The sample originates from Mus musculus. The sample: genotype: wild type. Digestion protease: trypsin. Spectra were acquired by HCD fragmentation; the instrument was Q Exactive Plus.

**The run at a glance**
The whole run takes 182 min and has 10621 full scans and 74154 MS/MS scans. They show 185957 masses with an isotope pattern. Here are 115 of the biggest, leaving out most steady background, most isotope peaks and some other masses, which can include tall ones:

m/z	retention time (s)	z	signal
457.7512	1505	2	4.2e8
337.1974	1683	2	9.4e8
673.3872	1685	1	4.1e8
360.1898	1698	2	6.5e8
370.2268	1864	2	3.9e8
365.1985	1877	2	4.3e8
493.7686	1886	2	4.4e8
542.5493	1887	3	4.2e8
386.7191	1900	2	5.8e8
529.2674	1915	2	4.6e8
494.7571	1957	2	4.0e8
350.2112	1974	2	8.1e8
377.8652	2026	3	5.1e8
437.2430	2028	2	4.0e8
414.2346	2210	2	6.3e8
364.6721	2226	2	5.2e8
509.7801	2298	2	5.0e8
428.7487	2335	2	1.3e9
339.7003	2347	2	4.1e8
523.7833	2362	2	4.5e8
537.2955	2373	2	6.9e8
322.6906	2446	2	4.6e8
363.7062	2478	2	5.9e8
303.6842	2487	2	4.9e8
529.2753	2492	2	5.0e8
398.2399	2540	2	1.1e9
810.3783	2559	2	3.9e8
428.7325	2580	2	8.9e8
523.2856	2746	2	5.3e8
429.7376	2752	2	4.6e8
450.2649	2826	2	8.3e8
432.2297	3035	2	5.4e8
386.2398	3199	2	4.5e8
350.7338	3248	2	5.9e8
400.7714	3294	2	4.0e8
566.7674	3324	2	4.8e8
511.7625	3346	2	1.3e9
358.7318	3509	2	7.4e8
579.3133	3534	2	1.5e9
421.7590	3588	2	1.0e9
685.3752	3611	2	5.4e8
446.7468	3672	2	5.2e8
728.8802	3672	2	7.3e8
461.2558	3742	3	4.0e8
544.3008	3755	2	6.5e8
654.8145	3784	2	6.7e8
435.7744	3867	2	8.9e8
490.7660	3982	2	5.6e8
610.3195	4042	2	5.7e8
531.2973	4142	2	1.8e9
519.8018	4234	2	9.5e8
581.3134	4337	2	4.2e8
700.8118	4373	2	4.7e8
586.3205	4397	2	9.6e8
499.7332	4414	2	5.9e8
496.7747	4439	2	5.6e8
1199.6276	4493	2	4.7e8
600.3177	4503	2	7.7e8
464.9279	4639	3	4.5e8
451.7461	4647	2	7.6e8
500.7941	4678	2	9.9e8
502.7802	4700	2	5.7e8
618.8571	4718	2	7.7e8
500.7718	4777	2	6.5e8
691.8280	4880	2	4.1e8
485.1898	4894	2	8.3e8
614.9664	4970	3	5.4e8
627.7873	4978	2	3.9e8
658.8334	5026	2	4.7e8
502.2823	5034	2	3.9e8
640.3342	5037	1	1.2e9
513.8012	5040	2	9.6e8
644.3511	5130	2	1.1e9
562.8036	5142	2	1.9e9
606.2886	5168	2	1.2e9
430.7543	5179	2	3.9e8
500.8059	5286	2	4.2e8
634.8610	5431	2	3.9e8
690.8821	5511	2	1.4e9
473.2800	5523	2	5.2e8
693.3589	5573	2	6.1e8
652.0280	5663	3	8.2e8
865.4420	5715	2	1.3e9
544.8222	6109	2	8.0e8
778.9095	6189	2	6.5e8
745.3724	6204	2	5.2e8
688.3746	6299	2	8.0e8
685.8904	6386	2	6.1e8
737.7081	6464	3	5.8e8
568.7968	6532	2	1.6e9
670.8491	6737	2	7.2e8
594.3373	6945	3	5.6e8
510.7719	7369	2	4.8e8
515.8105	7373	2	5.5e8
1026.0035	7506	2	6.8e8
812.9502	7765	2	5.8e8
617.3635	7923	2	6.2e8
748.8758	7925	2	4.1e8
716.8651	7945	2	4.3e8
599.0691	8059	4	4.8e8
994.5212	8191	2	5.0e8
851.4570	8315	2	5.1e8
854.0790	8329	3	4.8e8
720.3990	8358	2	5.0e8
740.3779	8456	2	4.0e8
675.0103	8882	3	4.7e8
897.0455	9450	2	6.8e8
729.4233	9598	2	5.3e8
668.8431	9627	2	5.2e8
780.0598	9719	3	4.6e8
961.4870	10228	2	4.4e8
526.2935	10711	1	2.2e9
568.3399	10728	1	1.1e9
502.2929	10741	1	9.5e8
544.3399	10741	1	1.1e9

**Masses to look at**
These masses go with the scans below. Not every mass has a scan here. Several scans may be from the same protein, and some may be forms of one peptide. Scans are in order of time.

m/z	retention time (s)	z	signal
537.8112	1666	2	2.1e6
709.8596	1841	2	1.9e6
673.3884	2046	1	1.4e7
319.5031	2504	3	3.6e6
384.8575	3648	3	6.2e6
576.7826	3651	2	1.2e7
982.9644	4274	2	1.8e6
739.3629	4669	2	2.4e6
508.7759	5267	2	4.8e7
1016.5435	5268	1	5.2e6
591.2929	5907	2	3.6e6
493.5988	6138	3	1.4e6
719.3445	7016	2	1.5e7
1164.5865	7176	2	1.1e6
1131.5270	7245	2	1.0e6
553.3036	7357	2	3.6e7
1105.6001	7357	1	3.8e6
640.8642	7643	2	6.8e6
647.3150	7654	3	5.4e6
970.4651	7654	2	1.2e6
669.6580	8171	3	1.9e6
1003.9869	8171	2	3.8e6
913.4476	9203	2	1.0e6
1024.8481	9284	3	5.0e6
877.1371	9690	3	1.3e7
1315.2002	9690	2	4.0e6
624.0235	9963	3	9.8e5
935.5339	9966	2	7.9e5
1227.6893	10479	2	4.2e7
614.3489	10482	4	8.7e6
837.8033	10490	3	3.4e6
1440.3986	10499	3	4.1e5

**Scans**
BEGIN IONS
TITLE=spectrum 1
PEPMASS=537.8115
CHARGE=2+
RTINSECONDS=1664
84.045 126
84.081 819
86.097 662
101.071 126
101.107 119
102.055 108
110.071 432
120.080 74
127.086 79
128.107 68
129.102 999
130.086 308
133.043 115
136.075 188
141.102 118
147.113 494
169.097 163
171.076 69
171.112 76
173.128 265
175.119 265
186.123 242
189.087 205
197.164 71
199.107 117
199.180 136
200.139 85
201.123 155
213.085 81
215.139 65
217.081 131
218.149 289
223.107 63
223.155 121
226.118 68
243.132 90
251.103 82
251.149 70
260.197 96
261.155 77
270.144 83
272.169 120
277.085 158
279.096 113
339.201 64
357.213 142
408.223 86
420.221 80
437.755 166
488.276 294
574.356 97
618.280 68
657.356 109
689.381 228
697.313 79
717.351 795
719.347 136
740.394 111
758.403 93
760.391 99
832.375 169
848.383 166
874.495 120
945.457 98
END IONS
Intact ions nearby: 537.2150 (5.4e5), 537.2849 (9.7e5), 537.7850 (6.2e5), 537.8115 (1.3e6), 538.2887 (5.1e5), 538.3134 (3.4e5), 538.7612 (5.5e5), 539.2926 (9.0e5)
What it could be:
#1 VTK[+57.0215]DGVTVAK	0.75
#2 anything else	0.25
From: 60 kDa heat shock protein, mitochondrial (Hspd1, P63038), if the peptide is right
Assignments: y1 +K at 147.113 | y2 +A at 218.149 | y6 at 574.356 | y7 +D at 689.381 | y8 +K[+57.0215] at 874.495 | y8(2+) at 437.755 | y9(2+) +T at 488.276 | b2 +VT at 201.123 | b6 at 657.356 | b7 +T at 758.403 | y1-18 at 129.102 | y1-17 at 130.086 | y2-18 at 200.139 | b7-18 at 740.394 | a2 at 173.128 | int(GVTV) at 357.213 | Imm-K-17 at 84.081 | Imm-K at 101.107

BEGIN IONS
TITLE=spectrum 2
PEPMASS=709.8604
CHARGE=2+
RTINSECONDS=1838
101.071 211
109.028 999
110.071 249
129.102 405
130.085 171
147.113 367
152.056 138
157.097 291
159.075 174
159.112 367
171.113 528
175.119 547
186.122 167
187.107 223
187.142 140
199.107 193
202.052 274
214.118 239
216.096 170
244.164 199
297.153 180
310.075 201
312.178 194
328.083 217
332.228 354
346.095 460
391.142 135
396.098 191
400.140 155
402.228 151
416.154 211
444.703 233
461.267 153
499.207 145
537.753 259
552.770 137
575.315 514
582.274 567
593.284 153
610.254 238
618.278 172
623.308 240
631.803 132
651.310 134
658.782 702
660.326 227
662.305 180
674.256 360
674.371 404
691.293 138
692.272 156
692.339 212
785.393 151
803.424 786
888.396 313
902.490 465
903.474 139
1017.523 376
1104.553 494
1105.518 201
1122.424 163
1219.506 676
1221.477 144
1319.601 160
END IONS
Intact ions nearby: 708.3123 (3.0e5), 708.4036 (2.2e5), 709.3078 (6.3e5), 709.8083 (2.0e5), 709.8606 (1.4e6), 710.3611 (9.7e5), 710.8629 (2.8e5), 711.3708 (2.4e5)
What it could be:
#1 VGGTSDVEVNEK[+57.0215]K	0.75
#2 anything else	0.25
From: 60 kDa heat shock protein, mitochondrial (Hspd1, P63038), if the peptide is right
Assignments: y1 +K at 147.113 | y2 +K[+57.0215] at 332.228 | y3 +E at 461.267 | y4 +N at 575.315 | y5 +V at 674.371 | y6 +E at 803.424 | y7 +V at 902.490 | y8 +D at 1017.523 | y9 +S at 1104.553 | y9(2+) at 552.770 | y11(2+) +GT at 631.803 | y12(2+) +G at 660.326 | b2 +VG at 157.097 | b3 +G at 214.118 | y1-17 at 130.085 | y11-17(2+) at 623.308 | y12-18(2+) at 651.310 | b4-18 at 297.153 | b6-18 at 499.207 | a2 at 129.102 | a3 at 186.122 | int(GGT) at 216.096

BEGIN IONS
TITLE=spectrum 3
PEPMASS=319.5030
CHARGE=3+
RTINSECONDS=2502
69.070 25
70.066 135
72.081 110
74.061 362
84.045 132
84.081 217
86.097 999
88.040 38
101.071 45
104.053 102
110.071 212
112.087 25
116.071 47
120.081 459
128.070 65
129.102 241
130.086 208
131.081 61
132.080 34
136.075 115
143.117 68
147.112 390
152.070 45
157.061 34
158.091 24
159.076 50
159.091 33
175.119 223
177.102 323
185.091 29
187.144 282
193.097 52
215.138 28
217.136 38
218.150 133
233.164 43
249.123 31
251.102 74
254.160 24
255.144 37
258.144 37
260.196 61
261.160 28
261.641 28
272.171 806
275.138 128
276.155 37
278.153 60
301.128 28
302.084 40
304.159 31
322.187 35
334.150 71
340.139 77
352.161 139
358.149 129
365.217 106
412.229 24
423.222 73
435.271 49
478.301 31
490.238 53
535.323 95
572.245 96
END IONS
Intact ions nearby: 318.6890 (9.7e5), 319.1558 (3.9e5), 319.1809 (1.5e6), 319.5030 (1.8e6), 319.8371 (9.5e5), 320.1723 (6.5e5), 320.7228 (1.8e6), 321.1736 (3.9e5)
What it could be: no reliable match

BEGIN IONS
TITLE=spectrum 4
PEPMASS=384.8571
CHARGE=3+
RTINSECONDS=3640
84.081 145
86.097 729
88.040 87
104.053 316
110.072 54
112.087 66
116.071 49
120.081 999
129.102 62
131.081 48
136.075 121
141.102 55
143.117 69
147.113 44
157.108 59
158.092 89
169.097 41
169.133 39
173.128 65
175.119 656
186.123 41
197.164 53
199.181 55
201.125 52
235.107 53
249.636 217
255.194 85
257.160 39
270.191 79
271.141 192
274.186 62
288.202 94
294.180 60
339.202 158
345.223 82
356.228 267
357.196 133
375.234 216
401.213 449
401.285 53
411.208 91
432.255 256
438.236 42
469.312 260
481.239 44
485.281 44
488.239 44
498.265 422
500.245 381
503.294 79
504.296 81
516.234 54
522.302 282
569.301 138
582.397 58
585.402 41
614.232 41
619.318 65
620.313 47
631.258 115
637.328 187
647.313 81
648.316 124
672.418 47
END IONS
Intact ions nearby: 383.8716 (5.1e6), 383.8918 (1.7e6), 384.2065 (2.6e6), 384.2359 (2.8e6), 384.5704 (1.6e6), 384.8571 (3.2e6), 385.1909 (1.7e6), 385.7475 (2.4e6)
What it could be:
#1 RNNMDFSIR	0.99
From: Tyrosine-protein phosphatase non-receptor type substrate 1 (Sirpa, P97797)
Assignments: y1 +R at 175.119 | y2 +I at 288.202 | y3 +S at 375.234 | y4 +F at 522.302 | y5 +D at 637.328 | b4 at 516.234 | b5 +D at 631.258 | y1-18 at 157.108 | y1-17 at 158.092 | y2-18 at 270.191 | y4-18 at 504.296 | y5-18 at 619.318 | b5-17 at 614.232 | a3 at 357.196 | a4 at 488.239 | int(SI-28) at 173.128 | int(SI) at 201.125 | int(FS) at 235.107 | Imm-L/I at 86.097 | Imm-D at 88.040 | Imm-M at 104.053 | Imm-R-17 at 112.087 | Imm-F at 120.081

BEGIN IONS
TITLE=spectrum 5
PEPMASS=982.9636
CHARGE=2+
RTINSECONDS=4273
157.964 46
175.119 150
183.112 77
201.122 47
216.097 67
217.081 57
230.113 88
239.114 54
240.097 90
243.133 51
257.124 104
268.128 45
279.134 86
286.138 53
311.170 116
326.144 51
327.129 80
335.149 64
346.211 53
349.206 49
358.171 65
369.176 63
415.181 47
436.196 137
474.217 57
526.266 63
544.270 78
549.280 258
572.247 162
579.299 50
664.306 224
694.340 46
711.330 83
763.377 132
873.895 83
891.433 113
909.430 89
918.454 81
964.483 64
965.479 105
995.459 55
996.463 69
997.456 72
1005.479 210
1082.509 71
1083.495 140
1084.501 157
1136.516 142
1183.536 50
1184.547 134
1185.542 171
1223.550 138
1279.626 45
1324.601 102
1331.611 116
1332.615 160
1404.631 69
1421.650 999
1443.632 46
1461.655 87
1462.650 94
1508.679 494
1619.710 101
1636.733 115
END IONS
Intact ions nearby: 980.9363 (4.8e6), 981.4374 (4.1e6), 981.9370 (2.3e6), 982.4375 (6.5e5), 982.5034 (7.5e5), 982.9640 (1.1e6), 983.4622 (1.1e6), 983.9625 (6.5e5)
What it could be:
#1 VTQQSPTSMNQVN[+0.9840]LTC[+57.0215]R	0.99
From: Tyrosine-protein phosphatase non-receptor type substrate 1 (Sirpa, P97797)
Assignments: y1 +R at 175.119 | y2 +C[+57.0215] at 335.149 | y3 +T at 436.196 | y4 +L at 549.280 | y5 +N[+0.9840] at 664.306 | y6 +V at 763.377 | y7 +Q at 891.433 | y8 +N at 1005.479 | y9 +M at 1136.516 | y10 +S at 1223.550 | y11 +T at 1324.601 | y12 +P at 1421.650 | y12(2+) at 711.330 | y13 +S at 1508.679 | y14 +Q at 1636.733 | b2 +VT at 201.122 | b5 +QQS at 544.270 | y12-17 at 1404.631 | y14-17 at 1619.710 | y15-18(2+) at 873.895 | b2-18 at 183.112 | b3-18 at 311.170 | b5-18 at 526.266 | int(QS) at 216.097 | int(TQ) at 230.113 | int(QQ) at 257.124 | int(SPT-18) at 268.128 | int(SPT) at 286.138 | int(TQQ) at 358.171

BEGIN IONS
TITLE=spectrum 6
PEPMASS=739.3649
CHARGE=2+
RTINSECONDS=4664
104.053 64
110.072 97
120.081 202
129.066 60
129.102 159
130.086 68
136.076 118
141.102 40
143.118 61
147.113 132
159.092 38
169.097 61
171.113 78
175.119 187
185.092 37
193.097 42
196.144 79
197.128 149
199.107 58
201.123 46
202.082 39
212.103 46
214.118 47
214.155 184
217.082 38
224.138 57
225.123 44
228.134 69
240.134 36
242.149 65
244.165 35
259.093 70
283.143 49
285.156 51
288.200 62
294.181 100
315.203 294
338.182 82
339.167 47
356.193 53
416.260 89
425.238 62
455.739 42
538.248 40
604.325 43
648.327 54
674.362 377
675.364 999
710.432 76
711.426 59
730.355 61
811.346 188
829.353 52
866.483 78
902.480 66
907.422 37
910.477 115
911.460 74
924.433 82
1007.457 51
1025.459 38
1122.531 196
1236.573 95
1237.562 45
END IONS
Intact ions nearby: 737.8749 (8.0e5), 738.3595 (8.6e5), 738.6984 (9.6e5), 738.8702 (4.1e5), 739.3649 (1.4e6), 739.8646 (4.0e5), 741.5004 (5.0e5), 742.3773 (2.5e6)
What it could be:
#1 QINPTLGSQ[+0.9840]EDFK	0.95
From: Amino acid transporter heavy chain SLC3A2 (Slc3a2, P10852)
Assignments: y1 +K at 147.113 | y2 +F at 294.181 | y4 +ED at 538.248 | y7 +GSQ[+0.9840] at 811.346 | y8 +L at 924.433 | y10 +PT at 1122.531 | y11 +N at 1236.573 | b2 +QI at 242.149 | b3 +N at 356.193 | y1-18 at 129.102 | y1-17 at 130.086 | b2-18 at 224.138 | b2-17 at 225.123 | b3-18 at 338.182 | b3-17 at 339.167 | a2 at 214.155 | precursor-18(2+) at 730.355 | Imm-F at 120.081

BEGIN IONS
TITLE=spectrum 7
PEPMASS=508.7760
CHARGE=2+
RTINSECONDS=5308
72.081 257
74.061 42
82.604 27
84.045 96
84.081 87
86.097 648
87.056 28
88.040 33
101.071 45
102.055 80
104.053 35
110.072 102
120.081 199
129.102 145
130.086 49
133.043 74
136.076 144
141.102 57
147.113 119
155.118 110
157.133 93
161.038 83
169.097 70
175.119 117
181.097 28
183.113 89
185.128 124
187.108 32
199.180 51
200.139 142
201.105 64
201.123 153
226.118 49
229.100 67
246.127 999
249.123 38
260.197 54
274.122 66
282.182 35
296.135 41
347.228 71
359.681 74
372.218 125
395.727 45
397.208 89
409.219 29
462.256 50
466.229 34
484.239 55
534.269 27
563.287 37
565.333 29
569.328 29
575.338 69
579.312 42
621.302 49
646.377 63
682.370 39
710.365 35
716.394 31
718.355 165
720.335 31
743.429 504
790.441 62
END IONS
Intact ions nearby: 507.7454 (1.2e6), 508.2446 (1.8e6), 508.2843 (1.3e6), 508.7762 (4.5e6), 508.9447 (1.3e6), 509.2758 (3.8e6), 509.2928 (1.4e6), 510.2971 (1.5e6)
What it could be:
#1 C[+57.0215]IPALDSLK	0.99
From: 60 kDa heat shock protein, mitochondrial (Hspd1, P63038)
Assignments: y1 +K at 147.113 | y2 +L at 260.197 | y3 +S at 347.228 | y4 +D at 462.256 | y5 +L at 575.338 | y6 +A at 646.377 | y7 +P at 743.429 | y7(2+) at 372.218 | b2 +C[+57.0215]I at 274.122 | y1-18 at 129.102 | y1-17 at 130.086 | a1 at 133.043 | a2 at 246.127 | int(PA-28) at 141.102 | int(AL-28) at 157.133 | int(PA) at 169.097 | int(SL-18) at 183.113 | int(AL) at 185.128 | int(SL) at 201.123 | int(IPA) at 282.182 | int(PALD) at 397.208 | int(PALDS) at 484.239 | Imm-K-17 at 84.081 | Imm-L/I at 86.097 | Imm-D at 88.040

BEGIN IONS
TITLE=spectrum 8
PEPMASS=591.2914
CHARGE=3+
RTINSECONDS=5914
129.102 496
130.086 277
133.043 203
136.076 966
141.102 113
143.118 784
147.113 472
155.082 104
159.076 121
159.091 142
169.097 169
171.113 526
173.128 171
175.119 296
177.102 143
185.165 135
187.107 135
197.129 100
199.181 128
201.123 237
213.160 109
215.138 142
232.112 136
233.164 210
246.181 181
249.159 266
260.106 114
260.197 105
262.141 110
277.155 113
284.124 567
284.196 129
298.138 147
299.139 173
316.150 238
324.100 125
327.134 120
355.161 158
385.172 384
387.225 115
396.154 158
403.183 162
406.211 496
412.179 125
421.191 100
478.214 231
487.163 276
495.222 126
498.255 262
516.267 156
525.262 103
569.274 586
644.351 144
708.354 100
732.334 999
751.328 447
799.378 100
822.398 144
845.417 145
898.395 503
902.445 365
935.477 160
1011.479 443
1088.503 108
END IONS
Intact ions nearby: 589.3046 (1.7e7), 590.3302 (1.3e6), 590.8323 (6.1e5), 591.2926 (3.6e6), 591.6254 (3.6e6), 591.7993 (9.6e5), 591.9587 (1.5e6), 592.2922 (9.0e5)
What it could be:
#1 ISN[+0.9840]VTPADAGIYYC[+57.0215]VK	0.99
From: Tyrosine-protein phosphatase non-receptor type substrate 1 (Sirpa, P97797)
Assignments: y1 +K at 147.113 | y2 +V at 246.181 | y3 +C[+57.0215] at 406.211 | y4 +Y at 569.274 | y5 +Y at 732.334 | y6 +I at 845.417 | y7 +G at 902.445 | y9 +DA at 1088.503 | b2 +IS at 201.123 | b3 +N[+0.9840] at 316.150 | b5 +VT at 516.267 | b8 +PAD at 799.378 | y1-18 at 129.102 | y1-17 at 130.086 | b3-18 at 298.138 | b5-18 at 498.255 | a2 at 173.128 | int(PAD) at 284.124 | int(PADA) at 355.161 | int(TPAD) at 385.172 | int(SN[+0.9840]VT) at 403.183 | int(PADAG) at 412.179 | int(YYC[+57.0215]) at 487.163 | int(PADAGI) at 525.262 | Imm-C(cam) at 133.043 | Imm-Y at 136.076

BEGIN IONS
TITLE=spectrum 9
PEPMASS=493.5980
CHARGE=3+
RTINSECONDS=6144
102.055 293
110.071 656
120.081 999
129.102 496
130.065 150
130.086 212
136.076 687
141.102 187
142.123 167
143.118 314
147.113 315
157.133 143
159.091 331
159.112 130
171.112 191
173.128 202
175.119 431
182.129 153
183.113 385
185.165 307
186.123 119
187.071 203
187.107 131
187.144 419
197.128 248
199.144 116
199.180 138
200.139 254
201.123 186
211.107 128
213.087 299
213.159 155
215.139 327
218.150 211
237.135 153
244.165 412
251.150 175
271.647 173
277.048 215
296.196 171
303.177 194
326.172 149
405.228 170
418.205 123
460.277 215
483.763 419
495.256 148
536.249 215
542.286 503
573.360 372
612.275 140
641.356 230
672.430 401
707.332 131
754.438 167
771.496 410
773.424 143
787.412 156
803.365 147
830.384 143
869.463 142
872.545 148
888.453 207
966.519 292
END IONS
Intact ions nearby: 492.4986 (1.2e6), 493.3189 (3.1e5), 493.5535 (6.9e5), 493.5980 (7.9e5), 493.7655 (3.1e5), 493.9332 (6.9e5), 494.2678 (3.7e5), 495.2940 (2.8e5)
What it could be:
#1 QVEGVPDLVHVMR	0.99
From: Protein phosphatase 1A (Ppm1a, P49443)
Assignments: y1 +R at 175.119 | y3 +VM at 405.228 | y4 +H at 542.286 | y4(2+) at 271.647 | y5 +V at 641.356 | y6 +L at 754.438 | y7 +D at 869.463 | y8 +P at 966.519 | y8(2+) at 483.763 | b2-17 at 211.107 | b5-18 at 495.256 | b7-18 at 707.332 | a2 at 200.139 | int(PDL) at 326.172 | Imm-E at 102.055 | Imm-H at 110.071

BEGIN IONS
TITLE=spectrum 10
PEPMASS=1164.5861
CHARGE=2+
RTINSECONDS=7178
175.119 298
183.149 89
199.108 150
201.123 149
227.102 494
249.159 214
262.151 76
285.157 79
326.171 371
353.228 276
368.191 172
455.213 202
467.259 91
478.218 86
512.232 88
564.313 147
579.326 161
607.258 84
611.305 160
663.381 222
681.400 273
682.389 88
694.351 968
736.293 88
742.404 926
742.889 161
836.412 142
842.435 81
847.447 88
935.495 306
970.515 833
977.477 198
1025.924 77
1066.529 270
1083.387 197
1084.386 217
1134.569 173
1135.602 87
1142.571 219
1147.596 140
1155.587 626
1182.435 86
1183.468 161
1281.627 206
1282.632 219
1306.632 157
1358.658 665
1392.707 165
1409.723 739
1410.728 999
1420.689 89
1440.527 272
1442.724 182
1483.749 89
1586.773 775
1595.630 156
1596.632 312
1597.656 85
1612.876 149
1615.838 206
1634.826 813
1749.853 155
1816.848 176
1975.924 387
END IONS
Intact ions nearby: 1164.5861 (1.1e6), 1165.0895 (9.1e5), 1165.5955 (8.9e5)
What it could be:
#1 VPRPEDTLTYADLDMVHLSR	0.99
From: Tyrosine-protein phosphatase non-receptor type substrate 1 (Sirpa, P97797)
Assignments: y1 +R at 175.119 | y2 +S at 262.151 | y6 at 742.404 | y8 +LD at 970.515 | y12 at 1420.689 | y14 +TL at 1634.826 | y15 +D at 1749.853 | y17 +PE at 1975.924 | y18(2+) +R at 1066.529 | b3 +VPR at 353.228 | b5 +PE at 579.326 | b6 +D at 694.351 | b12 at 1358.658 | b14 +LD at 1586.773 | b17(2+) +MVH at 977.477 | precursor-18(2+) at 1155.587 | int(PE-28) at 199.108 | int(LS) at 201.123 | int(PE) at 227.102

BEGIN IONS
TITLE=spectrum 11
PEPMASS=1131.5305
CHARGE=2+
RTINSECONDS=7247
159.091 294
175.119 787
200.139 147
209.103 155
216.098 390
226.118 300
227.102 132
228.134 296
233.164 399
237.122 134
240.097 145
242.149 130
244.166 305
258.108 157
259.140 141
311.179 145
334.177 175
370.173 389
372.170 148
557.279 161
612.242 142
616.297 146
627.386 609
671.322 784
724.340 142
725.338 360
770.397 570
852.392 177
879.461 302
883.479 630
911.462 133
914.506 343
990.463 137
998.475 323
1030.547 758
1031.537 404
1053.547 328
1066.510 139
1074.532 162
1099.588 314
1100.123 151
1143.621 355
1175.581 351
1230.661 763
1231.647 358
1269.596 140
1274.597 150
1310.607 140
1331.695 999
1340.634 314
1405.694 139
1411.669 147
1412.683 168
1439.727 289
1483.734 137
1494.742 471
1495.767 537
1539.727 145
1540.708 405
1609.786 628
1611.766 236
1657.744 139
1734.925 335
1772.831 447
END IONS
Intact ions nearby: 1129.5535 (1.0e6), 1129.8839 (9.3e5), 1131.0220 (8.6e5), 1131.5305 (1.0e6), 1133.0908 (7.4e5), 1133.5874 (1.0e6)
What it could be:
#1 NTDGTYN[+0.9840]YTSLFLVNSSAHR via the M+1 peak	0.85
#2 anything else	0.15
From: Tyrosine-protein phosphatase non-receptor type substrate 1 (Sirpa, P97797)
Assignments: y1 +R at 175.119 | y5 at 557.279 | y6 +N at 671.322 | y7 +V at 770.397 | y8 +L at 883.479 | y9 +F at 1030.547 | y10 +L at 1143.621 | y11 +S at 1230.661 | y12 +T at 1331.695 | y13 +Y at 1494.742 | y14 +N[+0.9840] at 1609.786 | y15 +Y at 1772.831 | b2 +NT at 216.098

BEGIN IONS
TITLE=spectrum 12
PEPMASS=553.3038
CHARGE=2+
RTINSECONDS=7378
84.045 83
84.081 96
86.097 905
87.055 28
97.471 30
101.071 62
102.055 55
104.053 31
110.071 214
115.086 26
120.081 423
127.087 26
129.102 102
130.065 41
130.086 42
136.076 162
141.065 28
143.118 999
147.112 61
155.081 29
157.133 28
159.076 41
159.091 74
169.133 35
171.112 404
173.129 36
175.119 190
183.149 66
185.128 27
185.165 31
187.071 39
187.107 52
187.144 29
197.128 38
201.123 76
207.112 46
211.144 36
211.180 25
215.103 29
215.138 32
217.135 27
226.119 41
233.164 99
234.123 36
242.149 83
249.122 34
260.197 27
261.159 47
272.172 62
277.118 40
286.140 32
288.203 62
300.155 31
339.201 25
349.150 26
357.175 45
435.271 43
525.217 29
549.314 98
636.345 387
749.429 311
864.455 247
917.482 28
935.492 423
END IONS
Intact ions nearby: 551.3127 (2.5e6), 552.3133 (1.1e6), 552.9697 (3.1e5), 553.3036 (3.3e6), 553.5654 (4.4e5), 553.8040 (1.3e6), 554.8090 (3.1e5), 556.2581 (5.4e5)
What it could be:
#1 GIAN[+0.9840]LSNFIR	0.99
From: Tyrosine-protein phosphatase non-receptor type substrate 1 (Sirpa, P97797)
Assignments: y1 +R at 175.119 | y2 +I at 288.203 | y3 +F at 435.271 | y4 +N at 549.314 | y5 +S at 636.345 | y6 +L at 749.429 | y7 +N[+0.9840] at 864.455 | y8 +A at 935.492 | b2 +GI at 171.112 | b3 +A at 242.149 | b4 +N[+0.9840] at 357.175 | y8-18 at 917.482 | a2 at 143.118 | int(IA-28) at 157.133 | int(AN[+0.9840]-28) at 159.076 | int(LS-28) at 173.129 | int(IA) at 185.128 | int(AN[+0.9840]) at 187.071 | int(LS) at 201.123 | int(FI-28) at 233.164 | int(FI) at 261.159 | int(IAN[+0.9840]) at 300.155 | int(SNF) at 349.150 | Imm-L/I at 86.097 | Imm-N at 87.055 | Imm-F at 120.081

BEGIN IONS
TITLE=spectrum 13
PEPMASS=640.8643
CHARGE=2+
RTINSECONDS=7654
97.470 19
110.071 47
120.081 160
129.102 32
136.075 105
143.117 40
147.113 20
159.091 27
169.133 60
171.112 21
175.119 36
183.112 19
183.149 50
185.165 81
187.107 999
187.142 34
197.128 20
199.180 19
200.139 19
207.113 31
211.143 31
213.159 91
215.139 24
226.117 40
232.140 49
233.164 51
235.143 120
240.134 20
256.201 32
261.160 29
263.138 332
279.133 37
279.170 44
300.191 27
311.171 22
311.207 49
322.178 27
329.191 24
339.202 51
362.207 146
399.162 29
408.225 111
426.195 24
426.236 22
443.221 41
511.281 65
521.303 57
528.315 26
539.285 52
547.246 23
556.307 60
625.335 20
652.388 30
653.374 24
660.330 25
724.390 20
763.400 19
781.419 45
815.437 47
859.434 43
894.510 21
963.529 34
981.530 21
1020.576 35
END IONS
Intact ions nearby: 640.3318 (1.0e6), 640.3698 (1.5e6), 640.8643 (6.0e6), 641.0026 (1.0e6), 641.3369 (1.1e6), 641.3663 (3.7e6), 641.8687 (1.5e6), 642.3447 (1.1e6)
What it could be:
#1 LGASNLPAGISLPA	0.99
From: Amino acid transporter heavy chain SLC3A2 (Slc3a2, P10852)
Assignments: y2 +PA at 187.107 | y3 +L at 300.191 | b2 +LG at 171.112 | b5 +ASN at 443.221 | b6 +L at 556.307 | b8 +PA at 724.390 | b9 +G at 781.419 | b10 +I at 894.510 | b11 +S at 981.530 | b4-18 at 311.171 | b5-17 at 426.195 | b6-17 at 539.285 | b9-18 at 763.400 | b11-18 at 963.529 | a2 at 143.117 | a6 at 528.315 | int(PAG) at 226.117 | int(LPAG) at 339.202 | int(PAGIS) at 426.236

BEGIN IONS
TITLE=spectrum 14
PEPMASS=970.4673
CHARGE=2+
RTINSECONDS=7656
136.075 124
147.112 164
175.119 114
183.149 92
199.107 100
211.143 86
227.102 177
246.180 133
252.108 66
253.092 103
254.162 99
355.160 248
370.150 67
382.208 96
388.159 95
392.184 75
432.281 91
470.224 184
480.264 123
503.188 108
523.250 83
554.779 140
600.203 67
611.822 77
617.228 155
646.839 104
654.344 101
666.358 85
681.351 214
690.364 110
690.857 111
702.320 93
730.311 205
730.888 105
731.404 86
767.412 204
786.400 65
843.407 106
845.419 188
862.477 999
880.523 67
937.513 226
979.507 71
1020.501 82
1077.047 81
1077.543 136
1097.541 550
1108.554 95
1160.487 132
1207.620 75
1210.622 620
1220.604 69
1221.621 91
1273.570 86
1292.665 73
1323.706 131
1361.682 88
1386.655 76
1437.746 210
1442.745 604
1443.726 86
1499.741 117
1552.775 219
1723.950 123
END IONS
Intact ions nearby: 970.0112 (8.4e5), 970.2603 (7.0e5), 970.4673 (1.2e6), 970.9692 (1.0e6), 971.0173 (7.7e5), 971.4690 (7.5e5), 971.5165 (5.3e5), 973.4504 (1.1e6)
What it could be:
#1 YSHDNIIC[+57.0215]GITSVAFSR	0.99
From: Guanine nucleotide-binding protein G(I)/G(S)/G(T) subunit beta-2 (Gnb2, P62880)
Assignments: y1 +R at 175.119 | y4 +AFS at 480.264 | y6 +SV at 666.358 | y7 +T at 767.412 | y9 +GI at 937.513 | y10 +C[+57.0215] at 1097.541 | y11 +I at 1210.622 | y12 +I at 1323.706 | y13 +N at 1437.746 | y14 +D at 1552.775 | y15(2+) +H at 845.419 | b3 +YSH at 388.159 | b4 +D at 503.188 | b5 +N at 617.228 | b6 +I at 730.311 | b7 +I at 843.407 | y8-18 at 862.477 | b3-18 at 370.150 | b5-17 at 600.203 | a6 at 702.320 | int(HD) at 253.092 | Imm-Y at 136.075

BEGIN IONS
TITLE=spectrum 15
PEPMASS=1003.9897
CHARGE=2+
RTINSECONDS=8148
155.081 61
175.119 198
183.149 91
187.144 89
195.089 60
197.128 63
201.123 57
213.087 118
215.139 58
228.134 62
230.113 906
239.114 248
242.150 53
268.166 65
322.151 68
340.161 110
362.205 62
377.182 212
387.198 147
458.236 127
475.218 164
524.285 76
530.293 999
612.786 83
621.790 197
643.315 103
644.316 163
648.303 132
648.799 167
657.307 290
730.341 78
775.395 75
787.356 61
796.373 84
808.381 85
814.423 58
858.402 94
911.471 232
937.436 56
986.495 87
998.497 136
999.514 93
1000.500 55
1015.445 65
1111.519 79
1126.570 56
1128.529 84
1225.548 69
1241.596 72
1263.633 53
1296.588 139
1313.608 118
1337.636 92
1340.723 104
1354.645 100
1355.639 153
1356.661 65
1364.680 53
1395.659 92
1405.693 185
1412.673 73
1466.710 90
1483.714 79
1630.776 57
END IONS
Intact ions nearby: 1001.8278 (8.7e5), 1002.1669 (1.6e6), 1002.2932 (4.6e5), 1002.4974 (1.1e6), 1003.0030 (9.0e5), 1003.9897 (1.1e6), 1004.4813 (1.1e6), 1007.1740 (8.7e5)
What it could be:
#1 QTFIGHESDINAVAFFPN	0.99
From: Guanine nucleotide-binding protein G(I)/G(S)/G(T) subunit beta-2 (Gnb2, P62880)
Assignments: b2 +QT at 230.113 | b3 +F at 377.182 | b9 at 1015.445 | b10 +I at 1128.529 | b11(2+) +N at 621.790 | b12 +A at 1313.608 | b12(2+) at 657.307 | b13 +V at 1412.673 | b14 +A at 1483.714 | b15 +F at 1630.776 | b2-17 at 213.087 | b11-17 at 1225.548 | b11-18(2+) at 612.786 | b12-17 at 1296.588 | b12-18(2+) at 648.303 | b12-17(2+) at 648.799 | b13-17 at 1395.659 | int(AVA) at 242.150 | int(TFI) at 362.205

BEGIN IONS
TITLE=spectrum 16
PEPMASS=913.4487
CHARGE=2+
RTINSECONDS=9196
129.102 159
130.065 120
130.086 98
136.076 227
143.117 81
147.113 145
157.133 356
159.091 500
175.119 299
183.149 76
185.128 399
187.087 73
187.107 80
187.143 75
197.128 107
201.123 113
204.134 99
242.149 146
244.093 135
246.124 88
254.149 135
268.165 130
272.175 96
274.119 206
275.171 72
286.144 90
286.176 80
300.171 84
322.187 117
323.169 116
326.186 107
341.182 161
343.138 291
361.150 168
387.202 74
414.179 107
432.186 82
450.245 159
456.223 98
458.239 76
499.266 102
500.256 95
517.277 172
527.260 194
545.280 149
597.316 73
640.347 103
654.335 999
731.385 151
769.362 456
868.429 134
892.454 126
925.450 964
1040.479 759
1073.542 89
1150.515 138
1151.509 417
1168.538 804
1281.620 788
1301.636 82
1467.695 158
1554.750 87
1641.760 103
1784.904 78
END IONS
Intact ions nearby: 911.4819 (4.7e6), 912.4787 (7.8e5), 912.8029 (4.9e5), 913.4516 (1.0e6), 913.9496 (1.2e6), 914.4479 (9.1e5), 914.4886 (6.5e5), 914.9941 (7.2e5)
What it could be:
#1 ALSSWLQDGVDGFQFR	0.99
From: Amino acid transporter heavy chain SLC3A2 (Slc3a2, P10852)
Assignments: y1 +R at 175.119 | y2 +F at 322.187 | y3 +Q at 450.245 | y4 +F at 597.316 | y5 +G at 654.335 | y6 +D at 769.362 | y7 +V at 868.429 | y8 +G at 925.450 | y9 +D at 1040.479 | y10 +Q at 1168.538 | y11 +L at 1281.620 | y12 +W at 1467.695 | y14 +SS at 1641.760 | b2 +AL at 185.128 | y10-17 at 1151.509 | b3-18 at 254.149 | b4-18 at 341.182 | b5-18 at 527.260 | b6-18 at 640.347 | a2 at 157.133 | int(LS) at 201.123 | int(LQ) at 242.149 | int(QD) at 244.093 | int(SW-28) at 246.124 | int(WL-28) at 272.175 | int(SW) at 274.119 | int(WL) at 300.171 | int(SSW-18) at 343.138 | int(SSW) at 361.150 | int(SWL) at 387.202 | Imm-W at 159.091

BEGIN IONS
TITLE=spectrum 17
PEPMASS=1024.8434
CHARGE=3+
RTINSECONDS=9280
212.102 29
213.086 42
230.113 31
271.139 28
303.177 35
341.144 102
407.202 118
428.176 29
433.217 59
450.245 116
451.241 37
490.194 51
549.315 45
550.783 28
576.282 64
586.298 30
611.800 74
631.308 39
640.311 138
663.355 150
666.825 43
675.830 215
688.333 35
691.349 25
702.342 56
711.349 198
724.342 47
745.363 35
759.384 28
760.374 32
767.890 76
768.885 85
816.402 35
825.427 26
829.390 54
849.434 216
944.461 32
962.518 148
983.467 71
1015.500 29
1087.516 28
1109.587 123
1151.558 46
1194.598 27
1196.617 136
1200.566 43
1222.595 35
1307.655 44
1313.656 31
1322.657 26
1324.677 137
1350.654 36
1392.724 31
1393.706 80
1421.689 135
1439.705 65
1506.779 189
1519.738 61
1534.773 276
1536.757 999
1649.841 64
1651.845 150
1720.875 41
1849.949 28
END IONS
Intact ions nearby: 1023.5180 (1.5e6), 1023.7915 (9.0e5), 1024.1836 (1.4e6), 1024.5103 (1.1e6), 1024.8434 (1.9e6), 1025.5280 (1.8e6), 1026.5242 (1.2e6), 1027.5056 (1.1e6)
What it could be:
#1 YLLQC[+57.0215]ETSLNQAKQILKNAEEEEYR via the M+2 peak	0.25
#2 anything else	0.75
From: Centrosome-associated protein ALMS1 (Alms1, Q8K4E0), if the peptide is right
Assignments: y11 at 1393.706 | y13 +KQ at 1649.841 | y13(2+) at 825.427 | y14 +A at 1720.875 | b10 at 1222.595 | b11 +Q at 1350.654 | b12 +A at 1421.689 | y11-18(2+) at 688.333 | b24-18(2+) at 1439.705 | a10 at 1194.598 | a11 at 1322.657

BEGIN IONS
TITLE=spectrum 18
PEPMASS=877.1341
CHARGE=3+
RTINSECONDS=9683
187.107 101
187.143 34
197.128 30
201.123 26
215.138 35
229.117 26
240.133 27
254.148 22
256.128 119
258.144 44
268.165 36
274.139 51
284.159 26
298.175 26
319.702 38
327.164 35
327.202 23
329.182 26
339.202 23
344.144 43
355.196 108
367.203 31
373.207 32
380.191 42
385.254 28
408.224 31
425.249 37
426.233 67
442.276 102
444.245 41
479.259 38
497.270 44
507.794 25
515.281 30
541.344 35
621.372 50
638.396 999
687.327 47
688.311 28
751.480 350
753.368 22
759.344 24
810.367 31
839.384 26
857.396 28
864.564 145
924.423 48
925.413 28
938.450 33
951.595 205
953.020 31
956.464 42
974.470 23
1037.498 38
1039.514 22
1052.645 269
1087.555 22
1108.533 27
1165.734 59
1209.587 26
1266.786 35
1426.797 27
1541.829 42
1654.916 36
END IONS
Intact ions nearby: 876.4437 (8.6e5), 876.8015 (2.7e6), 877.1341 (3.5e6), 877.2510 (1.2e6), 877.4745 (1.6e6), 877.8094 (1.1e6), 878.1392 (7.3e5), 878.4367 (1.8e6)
What it could be:
#1 SVSVAAGDSTVLN[+0.9840]C[+57.0215]TLTSLLPVGPIR via the M+1 peak	0.90
From: Tyrosine-protein phosphatase non-receptor type substrate 1 (Sirpa, P97797)
Assignments: y3 +PIR at 385.254 | y4 +G at 442.276 | y5 +V at 541.344 | y6 +P at 638.396 | y6(2+) at 319.702 | y7 +L at 751.480 | y8 +L at 864.564 | y9 +S at 951.595 | y10 +T at 1052.645 | y11 +L at 1165.734 | y13 +C[+57.0215]T at 1426.797 | y14 +N[+0.9840] at 1541.829 | y15 +L at 1654.916 | b2 +SV at 187.107 | b3 +S at 274.139 | b4 +V at 373.207 | b5 +A at 444.245 | b6 +A at 515.281 | b8 +GD at 687.327 | b11 +STV at 974.470 | b12 +L at 1087.555 | y4-17 at 425.249 | y6-17 at 621.372 | b3-18 at 256.128 | b4-18 at 355.196 | b5-18 at 426.233 | b6-18 at 497.270 | b10-18 at 857.396 | b11-18 at 956.464 | int(TL-28) at 187.143 | int(PV) at 197.128 | int(TV) at 201.123 | int(TL) at 215.138 | int(LN[+0.9840]) at 229.117 | int(SVA-18) at 240.133 | int(PVG) at 254.148 | int(SVA) at 258.144 | int(GPI) at 268.165 | int(SVAA) at 329.182

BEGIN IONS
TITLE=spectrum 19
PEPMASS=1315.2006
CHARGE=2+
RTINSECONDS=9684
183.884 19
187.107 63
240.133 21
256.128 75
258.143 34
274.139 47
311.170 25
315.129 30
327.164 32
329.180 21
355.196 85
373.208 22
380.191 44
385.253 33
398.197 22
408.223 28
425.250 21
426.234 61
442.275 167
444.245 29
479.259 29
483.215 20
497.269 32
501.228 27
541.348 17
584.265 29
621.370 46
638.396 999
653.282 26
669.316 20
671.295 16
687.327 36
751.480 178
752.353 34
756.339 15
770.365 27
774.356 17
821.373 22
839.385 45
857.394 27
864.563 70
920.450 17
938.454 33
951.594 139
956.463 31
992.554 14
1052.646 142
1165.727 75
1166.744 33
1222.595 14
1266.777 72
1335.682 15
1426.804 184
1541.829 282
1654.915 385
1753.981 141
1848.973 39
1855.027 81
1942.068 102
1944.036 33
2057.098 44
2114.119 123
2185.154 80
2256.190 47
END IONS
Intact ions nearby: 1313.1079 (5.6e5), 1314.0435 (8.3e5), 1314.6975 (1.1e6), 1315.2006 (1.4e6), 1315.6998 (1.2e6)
What it could be:
#1 SVSVAAGDSTVLN[+0.9840]C[+57.0215]TLTSLLPVGPIR via the M+1 peak	0.90
From: Tyrosine-protein phosphatase non-receptor type substrate 1 (Sirpa, P97797)
Assignments: y3 +PIR at 385.253 | y4 +G at 442.275 | y5 +V at 541.348 | y6 +P at 638.396 | y7 +L at 751.480 | y8 +L at 864.563 | y9 +S at 951.594 | y10 +T at 1052.646 | y11 +L at 1165.727 | y12 +T at 1266.777 | y13 +C[+57.0215] at 1426.804 | y14 +N[+0.9840] at 1541.829 | y15 +L at 1654.915 | y16 +V at 1753.981 | y17 +T at 1855.027 | y18 +S at 1942.068 | y19 +D at 2057.098 | y20 +G at 2114.119 | y21 +A at 2185.154 | y22 +A at 2256.190 | b2 +SV at 187.107 | b3 +S at 274.139 | b4 +V at 373.208 | b5 +A at 444.245 | b8 +AGD at 687.327 | b9 +S at 774.356 | y4-17 at 425.250 | y6-17 at 621.370 | b3-18 at 256.128 | b4-18 at 355.196 | b5-18 at 426.234 | b6-18 at 497.269 | b8-18 at 669.316 | b10-18 at 857.394 | b11-18 at 956.463 | int(SVA-18) at 240.133 | int(SVA) at 258.143 | int(AAGD) at 315.129 | int(SVAA) at 329.180

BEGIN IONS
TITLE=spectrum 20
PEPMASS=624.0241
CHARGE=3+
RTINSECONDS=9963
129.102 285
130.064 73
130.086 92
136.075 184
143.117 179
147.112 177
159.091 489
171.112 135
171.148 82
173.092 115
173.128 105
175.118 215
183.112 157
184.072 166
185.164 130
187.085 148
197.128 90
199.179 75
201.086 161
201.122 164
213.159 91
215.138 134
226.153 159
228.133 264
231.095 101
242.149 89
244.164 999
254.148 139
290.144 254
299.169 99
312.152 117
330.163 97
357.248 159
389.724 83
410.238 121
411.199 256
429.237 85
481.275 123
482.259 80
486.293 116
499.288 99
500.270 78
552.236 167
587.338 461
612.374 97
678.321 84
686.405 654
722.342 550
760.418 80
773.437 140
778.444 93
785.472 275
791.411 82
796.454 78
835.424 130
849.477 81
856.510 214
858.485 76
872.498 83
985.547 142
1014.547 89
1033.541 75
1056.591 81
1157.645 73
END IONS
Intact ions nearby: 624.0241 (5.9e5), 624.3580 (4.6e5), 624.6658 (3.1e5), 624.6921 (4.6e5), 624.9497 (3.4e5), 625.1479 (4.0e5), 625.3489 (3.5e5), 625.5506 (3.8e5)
What it could be:
#1 AGVASLLTTAEAVVTEIPK	0.99
From: 60 kDa heat shock protein, mitochondrial (Hspd1, P63038)
Assignments: y1 +K at 147.112 | y2 +P at 244.164 | y3 +I at 357.248 | y4 +E at 486.293 | y5 +T at 587.338 | y6 +V at 686.405 | y7 +V at 785.472 | y8 +A at 856.510 | y9 +E at 985.547 | y10 +A at 1056.591 | y11 +T at 1157.645 | b3 +AGV at 228.133 | b4 +A at 299.169 | b6 +SL at 499.288 | b7 +L at 612.374 | b11 at 1014.547 | y1-18 at 129.102 | y1-17 at 130.086 | y2-18 at 226.153 | b6-18 at 481.275 | b9-18 at 796.454 | int(VTE-18) at 312.152 | int(VTE) at 330.163

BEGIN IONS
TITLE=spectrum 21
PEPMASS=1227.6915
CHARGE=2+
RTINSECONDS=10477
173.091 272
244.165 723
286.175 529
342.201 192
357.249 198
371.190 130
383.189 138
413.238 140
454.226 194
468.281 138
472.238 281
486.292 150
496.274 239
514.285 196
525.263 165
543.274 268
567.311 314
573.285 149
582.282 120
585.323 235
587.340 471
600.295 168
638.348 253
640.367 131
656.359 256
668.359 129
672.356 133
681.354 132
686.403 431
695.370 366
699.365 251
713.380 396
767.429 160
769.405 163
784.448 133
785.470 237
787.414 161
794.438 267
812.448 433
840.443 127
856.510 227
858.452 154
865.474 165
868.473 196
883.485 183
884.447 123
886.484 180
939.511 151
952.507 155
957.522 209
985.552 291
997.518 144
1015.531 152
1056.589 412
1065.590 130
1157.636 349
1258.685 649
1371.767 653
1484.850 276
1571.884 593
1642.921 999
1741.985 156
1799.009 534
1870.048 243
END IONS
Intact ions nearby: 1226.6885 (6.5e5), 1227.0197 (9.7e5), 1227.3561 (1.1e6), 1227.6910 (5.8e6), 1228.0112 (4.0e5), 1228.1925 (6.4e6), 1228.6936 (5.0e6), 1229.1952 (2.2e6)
Compared with scan 20, the neutral mass is about 584.32 Da heavier. Recurring here: scan 20's y4, y5, y6, y7, y8, y9, y10 and y11. Shifted by that mass: that scan's b3 to 812.448 (b9 here), b4 to 883.485 (b10 here).
What it could be:
#1 TALLDAAGVASLLTTAEAVVTEIPK	0.99
From: 60 kDa heat shock protein, mitochondrial (Hspd1, P63038)
Assignments: y2 +PK at 244.165 | y3 +I at 357.249 | y4 +E at 486.292 | y5 +T at 587.340 | y6 +V at 686.403 | y7 +V at 785.470 | y8 +A at 856.510 | y9 +E at 985.552 | y10 +A at 1056.589 | y11 +T at 1157.636 | y12 +T at 1258.685 | y13 +L at 1371.767 | y14 +L at 1484.850 | y15 +S at 1571.884 | y16 +A at 1642.921 | y17 +V at 1741.985 | y18 +G at 1799.009 | y19 +A at 1870.048 | b2 +TA at 173.091 | b3 +L at 286.175 | b5 +LD at 514.285 | b6 +A at 585.323 | b7 +A at 656.359 | b8 +G at 713.380 | b9 +V at 812.448 | b10 +A at 883.485 | y4-18 at 468.281 | b5-18 at 496.274 | b6-18 at 567.311 | b7-18 at 638.348 | b8-18 at 695.370 | b9-18 at 794.438 | b10-18 at 865.474 | b11-18 at 952.507 | b12-18 at 1065.590 | int(LLD) at 342.201 | int(LDAA) at 371.190 | int(ALLD) at 413.238

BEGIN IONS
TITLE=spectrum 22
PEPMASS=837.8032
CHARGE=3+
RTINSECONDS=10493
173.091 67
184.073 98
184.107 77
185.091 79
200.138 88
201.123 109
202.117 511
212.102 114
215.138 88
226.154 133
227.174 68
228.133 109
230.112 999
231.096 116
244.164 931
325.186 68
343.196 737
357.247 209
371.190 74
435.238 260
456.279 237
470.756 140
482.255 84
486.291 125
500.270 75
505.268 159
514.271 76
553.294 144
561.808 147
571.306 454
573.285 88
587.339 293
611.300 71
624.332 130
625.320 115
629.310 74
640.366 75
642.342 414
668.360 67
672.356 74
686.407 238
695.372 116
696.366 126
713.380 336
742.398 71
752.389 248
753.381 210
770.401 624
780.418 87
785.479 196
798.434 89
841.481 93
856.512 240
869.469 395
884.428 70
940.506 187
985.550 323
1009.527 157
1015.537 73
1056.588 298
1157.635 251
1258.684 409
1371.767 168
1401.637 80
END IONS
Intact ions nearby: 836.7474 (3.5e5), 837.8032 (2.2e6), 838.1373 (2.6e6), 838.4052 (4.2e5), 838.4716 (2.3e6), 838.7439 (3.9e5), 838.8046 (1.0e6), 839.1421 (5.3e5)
Compared with scan 21, this peptide measures about 57.02 Da heavier. Recurring here: that scan's y6, y7, y8, y9, y10, y11, y12 and y13. Shifted by that mass: that scan's b2 to 230.112, b3 to 343.196, b5 to 571.306, b6 to 642.342, b7 to 713.380.
What it could be:
#1 [+57.0215]-TALLDAAGVASLLTTAEAVVTEIPK	0.75
#2 anything else	0.25
From: 60 kDa heat shock protein, mitochondrial (Hspd1, P63038), if the peptide is right
Assignments: y2 +PK at 244.164 | y3 +I at 357.247 | y4 +E at 486.291 | y5 +T at 587.339 | y6 +V at 686.407 | y7 +V at 785.479 | y8 +A at 856.512 | y9 +E at 985.550 | y10 +A at 1056.588 | y11 +T at 1157.635 | y12 +T at 1258.684 | y13 +L at 1371.767 | b2 +[+57.0215]-TA at 230.112 | b3 +L at 343.196 | b4 +L at 456.279 | b5 +D at 571.306 | b6 +A at 642.342 | b7 +A at 713.380 | b8 +G at 770.401 | b9 +V at 869.469 | b10 +A at 940.506 | y2-18 at 226.154 | b2-18 at 212.102 | b3-18 at 325.186 | b5-18 at 553.294 | b6-18 at 624.332 | b7-18 at 695.372 | b8-18 at 752.389 | b11-18 at 1009.527 | a2 at 202.117 | int(TA) at 173.091 | int(SL) at 201.123 | int(LT) at 215.138 | int(LL) at 227.174 | int(AGV) at 228.133 | int(TE) at 231.096 | int(LDAA) at 371.190

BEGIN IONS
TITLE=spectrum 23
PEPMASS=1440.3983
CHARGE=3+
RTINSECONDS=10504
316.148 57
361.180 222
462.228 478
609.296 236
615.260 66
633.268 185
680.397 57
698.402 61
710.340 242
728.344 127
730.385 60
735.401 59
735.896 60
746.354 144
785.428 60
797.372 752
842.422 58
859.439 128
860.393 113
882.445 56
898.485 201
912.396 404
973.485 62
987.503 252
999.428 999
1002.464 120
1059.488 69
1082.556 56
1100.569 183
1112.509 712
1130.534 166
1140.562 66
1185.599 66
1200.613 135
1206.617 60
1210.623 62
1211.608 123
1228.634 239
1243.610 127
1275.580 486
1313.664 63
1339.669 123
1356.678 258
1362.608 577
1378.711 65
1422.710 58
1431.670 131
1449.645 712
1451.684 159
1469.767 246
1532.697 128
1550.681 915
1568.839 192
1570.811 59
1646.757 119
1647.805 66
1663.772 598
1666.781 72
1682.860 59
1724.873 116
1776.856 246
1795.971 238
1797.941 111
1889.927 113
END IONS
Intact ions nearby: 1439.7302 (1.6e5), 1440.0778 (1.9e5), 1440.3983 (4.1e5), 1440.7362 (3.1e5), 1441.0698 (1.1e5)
What it could be:
#1 LLIAGTESSDLQQIVNILESTSDLLLTSSYLSN[+0.9840]STFTGER via the M+2 peak	0.90
From: Amino acid transporter heavy chain SLC3A2 (Slc3a2, P10852)
Assignments: y3 +GER at 361.180 | y4 +T at 462.228 | y5 +F at 609.296 | y6 +T at 710.340 | y7 +S at 797.372 | y8 +N[+0.9840] at 912.396 | y9 +S at 999.428 | y10 +L at 1112.509 | y11 +Y at 1275.580 | y12 +S at 1362.608 | y13 +S at 1449.645 | y14 +T at 1550.681 | y15 +L at 1663.772 | y16 +L at 1776.856 | y17 +L at 1889.927 | b7 at 698.402 | b8 +S at 785.428 | b10 +SD at 987.503 | b11 +L at 1100.569 | b12 +Q at 1228.634 | b13 +Q at 1356.678 | b14 +I at 1469.767 | b15 +V at 1568.839 | b16 +N at 1682.860 | b17 +I at 1795.971 | y14-18 at 1532.697 | y15-17 at 1646.757 | b7-18 at 680.397 | b11-18 at 1082.556 | b12-18 at 1210.623 | b12-17 at 1211.608 | b13-17 at 1339.669 | int(SDL) at 316.148

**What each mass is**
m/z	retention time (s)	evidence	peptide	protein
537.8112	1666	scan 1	VTK[+57.0215]DGVTVAK (uncertain)	Hspd1, if the peptide is right
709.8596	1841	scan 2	VGGTSDVEVNEK[+57.0215]K (uncertain)	Hspd1, if the peptide is right
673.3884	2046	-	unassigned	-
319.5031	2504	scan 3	unassigned	-
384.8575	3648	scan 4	RNNMDFSIR	Sirpa
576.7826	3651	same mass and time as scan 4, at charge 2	RNNMDFSIR	Sirpa
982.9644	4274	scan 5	VTQQSPTSMNQVN[+0.9840]LTC[+57.0215]R	Sirpa
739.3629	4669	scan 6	QINPTLGSQ[+0.9840]EDFK	Slc3a2
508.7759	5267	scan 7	C[+57.0215]IPALDSLK	Hspd1
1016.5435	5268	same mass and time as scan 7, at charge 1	C[+57.0215]IPALDSLK	Hspd1
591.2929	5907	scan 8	ISN[+0.9840]VTPADAGIYYC[+57.0215]VK	Sirpa
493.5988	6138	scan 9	QVEGVPDLVHVMR	Ppm1a
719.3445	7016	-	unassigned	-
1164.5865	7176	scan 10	VPRPEDTLTYADLDMVHLSR	Sirpa
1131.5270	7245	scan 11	NTDGTYN[+0.9840]YTSLFLVNSSAHR via the M+1 peak	Sirpa
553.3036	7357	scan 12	GIAN[+0.9840]LSNFIR	Sirpa
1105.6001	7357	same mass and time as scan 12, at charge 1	GIAN[+0.9840]LSNFIR	Sirpa
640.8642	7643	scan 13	LGASNLPAGISLPA	Slc3a2
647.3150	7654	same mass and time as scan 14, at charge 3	YSHDNIIC[+57.0215]GITSVAFSR	Gnb2
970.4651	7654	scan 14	YSHDNIIC[+57.0215]GITSVAFSR	Gnb2
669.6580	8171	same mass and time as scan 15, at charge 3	QTFIGHESDINAVAFFPN	Gnb2
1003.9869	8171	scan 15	QTFIGHESDINAVAFFPN	Gnb2
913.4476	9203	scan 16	ALSSWLQDGVDGFQFR	Slc3a2
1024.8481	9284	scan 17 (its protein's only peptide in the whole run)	YLLQC[+57.0215]ETSLNQAKQILKNAEEEEYR via the M+2 peak (only a guess)	Alms1, if the peptide is right (rests on one peptide)
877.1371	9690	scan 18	SVSVAAGDSTVLN[+0.9840]C[+57.0215]TLTSLLPVGPIR via the M+1 peak	Sirpa
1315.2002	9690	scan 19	SVSVAAGDSTVLN[+0.9840]C[+57.0215]TLTSLLPVGPIR via the M+1 peak	Sirpa
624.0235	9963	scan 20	AGVASLLTTAEAVVTEIPK	Hspd1
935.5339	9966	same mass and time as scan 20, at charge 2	AGVASLLTTAEAVVTEIPK	Hspd1
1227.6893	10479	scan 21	TALLDAAGVASLLTTAEAVVTEIPK	Hspd1
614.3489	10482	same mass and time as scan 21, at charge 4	TALLDAAGVASLLTTAEAVVTEIPK	Hspd1
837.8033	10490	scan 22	[+57.0215]-TALLDAAGVASLLTTAEAVVTEIPK (uncertain)	Hspd1, if the peptide is right
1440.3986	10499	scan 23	LLIAGTESSDLQQIVNILESTSDLLLTSSYLSN[+0.9840]STFTGER via the M+2 peak	Slc3a2

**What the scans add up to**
- Scans 4, 5, 8, 10, 11, 12, 18 and 19: 7 peptides of Tyrosine-protein phosphatase non-receptor type substrate 1 (Sirpa, P97797). These scans cover residues 42-67, 99-123, 243-252, 259-275, 306-325 and 472-491 of its 513 residues.
- Scans 6, 13, 16 and 23: 4 peptides of Amino acid transporter heavy chain SLC3A2 (Slc3a2, P10852). These scans cover residues 172-184, 227-242, 269-308 and 471-484 of its 526 residues.
- Scans 7, 20 and 21: 3 peptides of 60 kDa heat shock protein, mitochondrial (Hspd1, P63038). These scans cover residues 447-455 and 527-551 of its 573 residues. Scans 1, 2 and 22 may belong here too.
- Scans 14 and 15: 2 peptides of Guanine nucleotide-binding protein G(I)/G(S)/G(T) subunit beta-2 (Gnb2, P62880). These scans cover residues 220-237 and 264-280 of its 340 residues.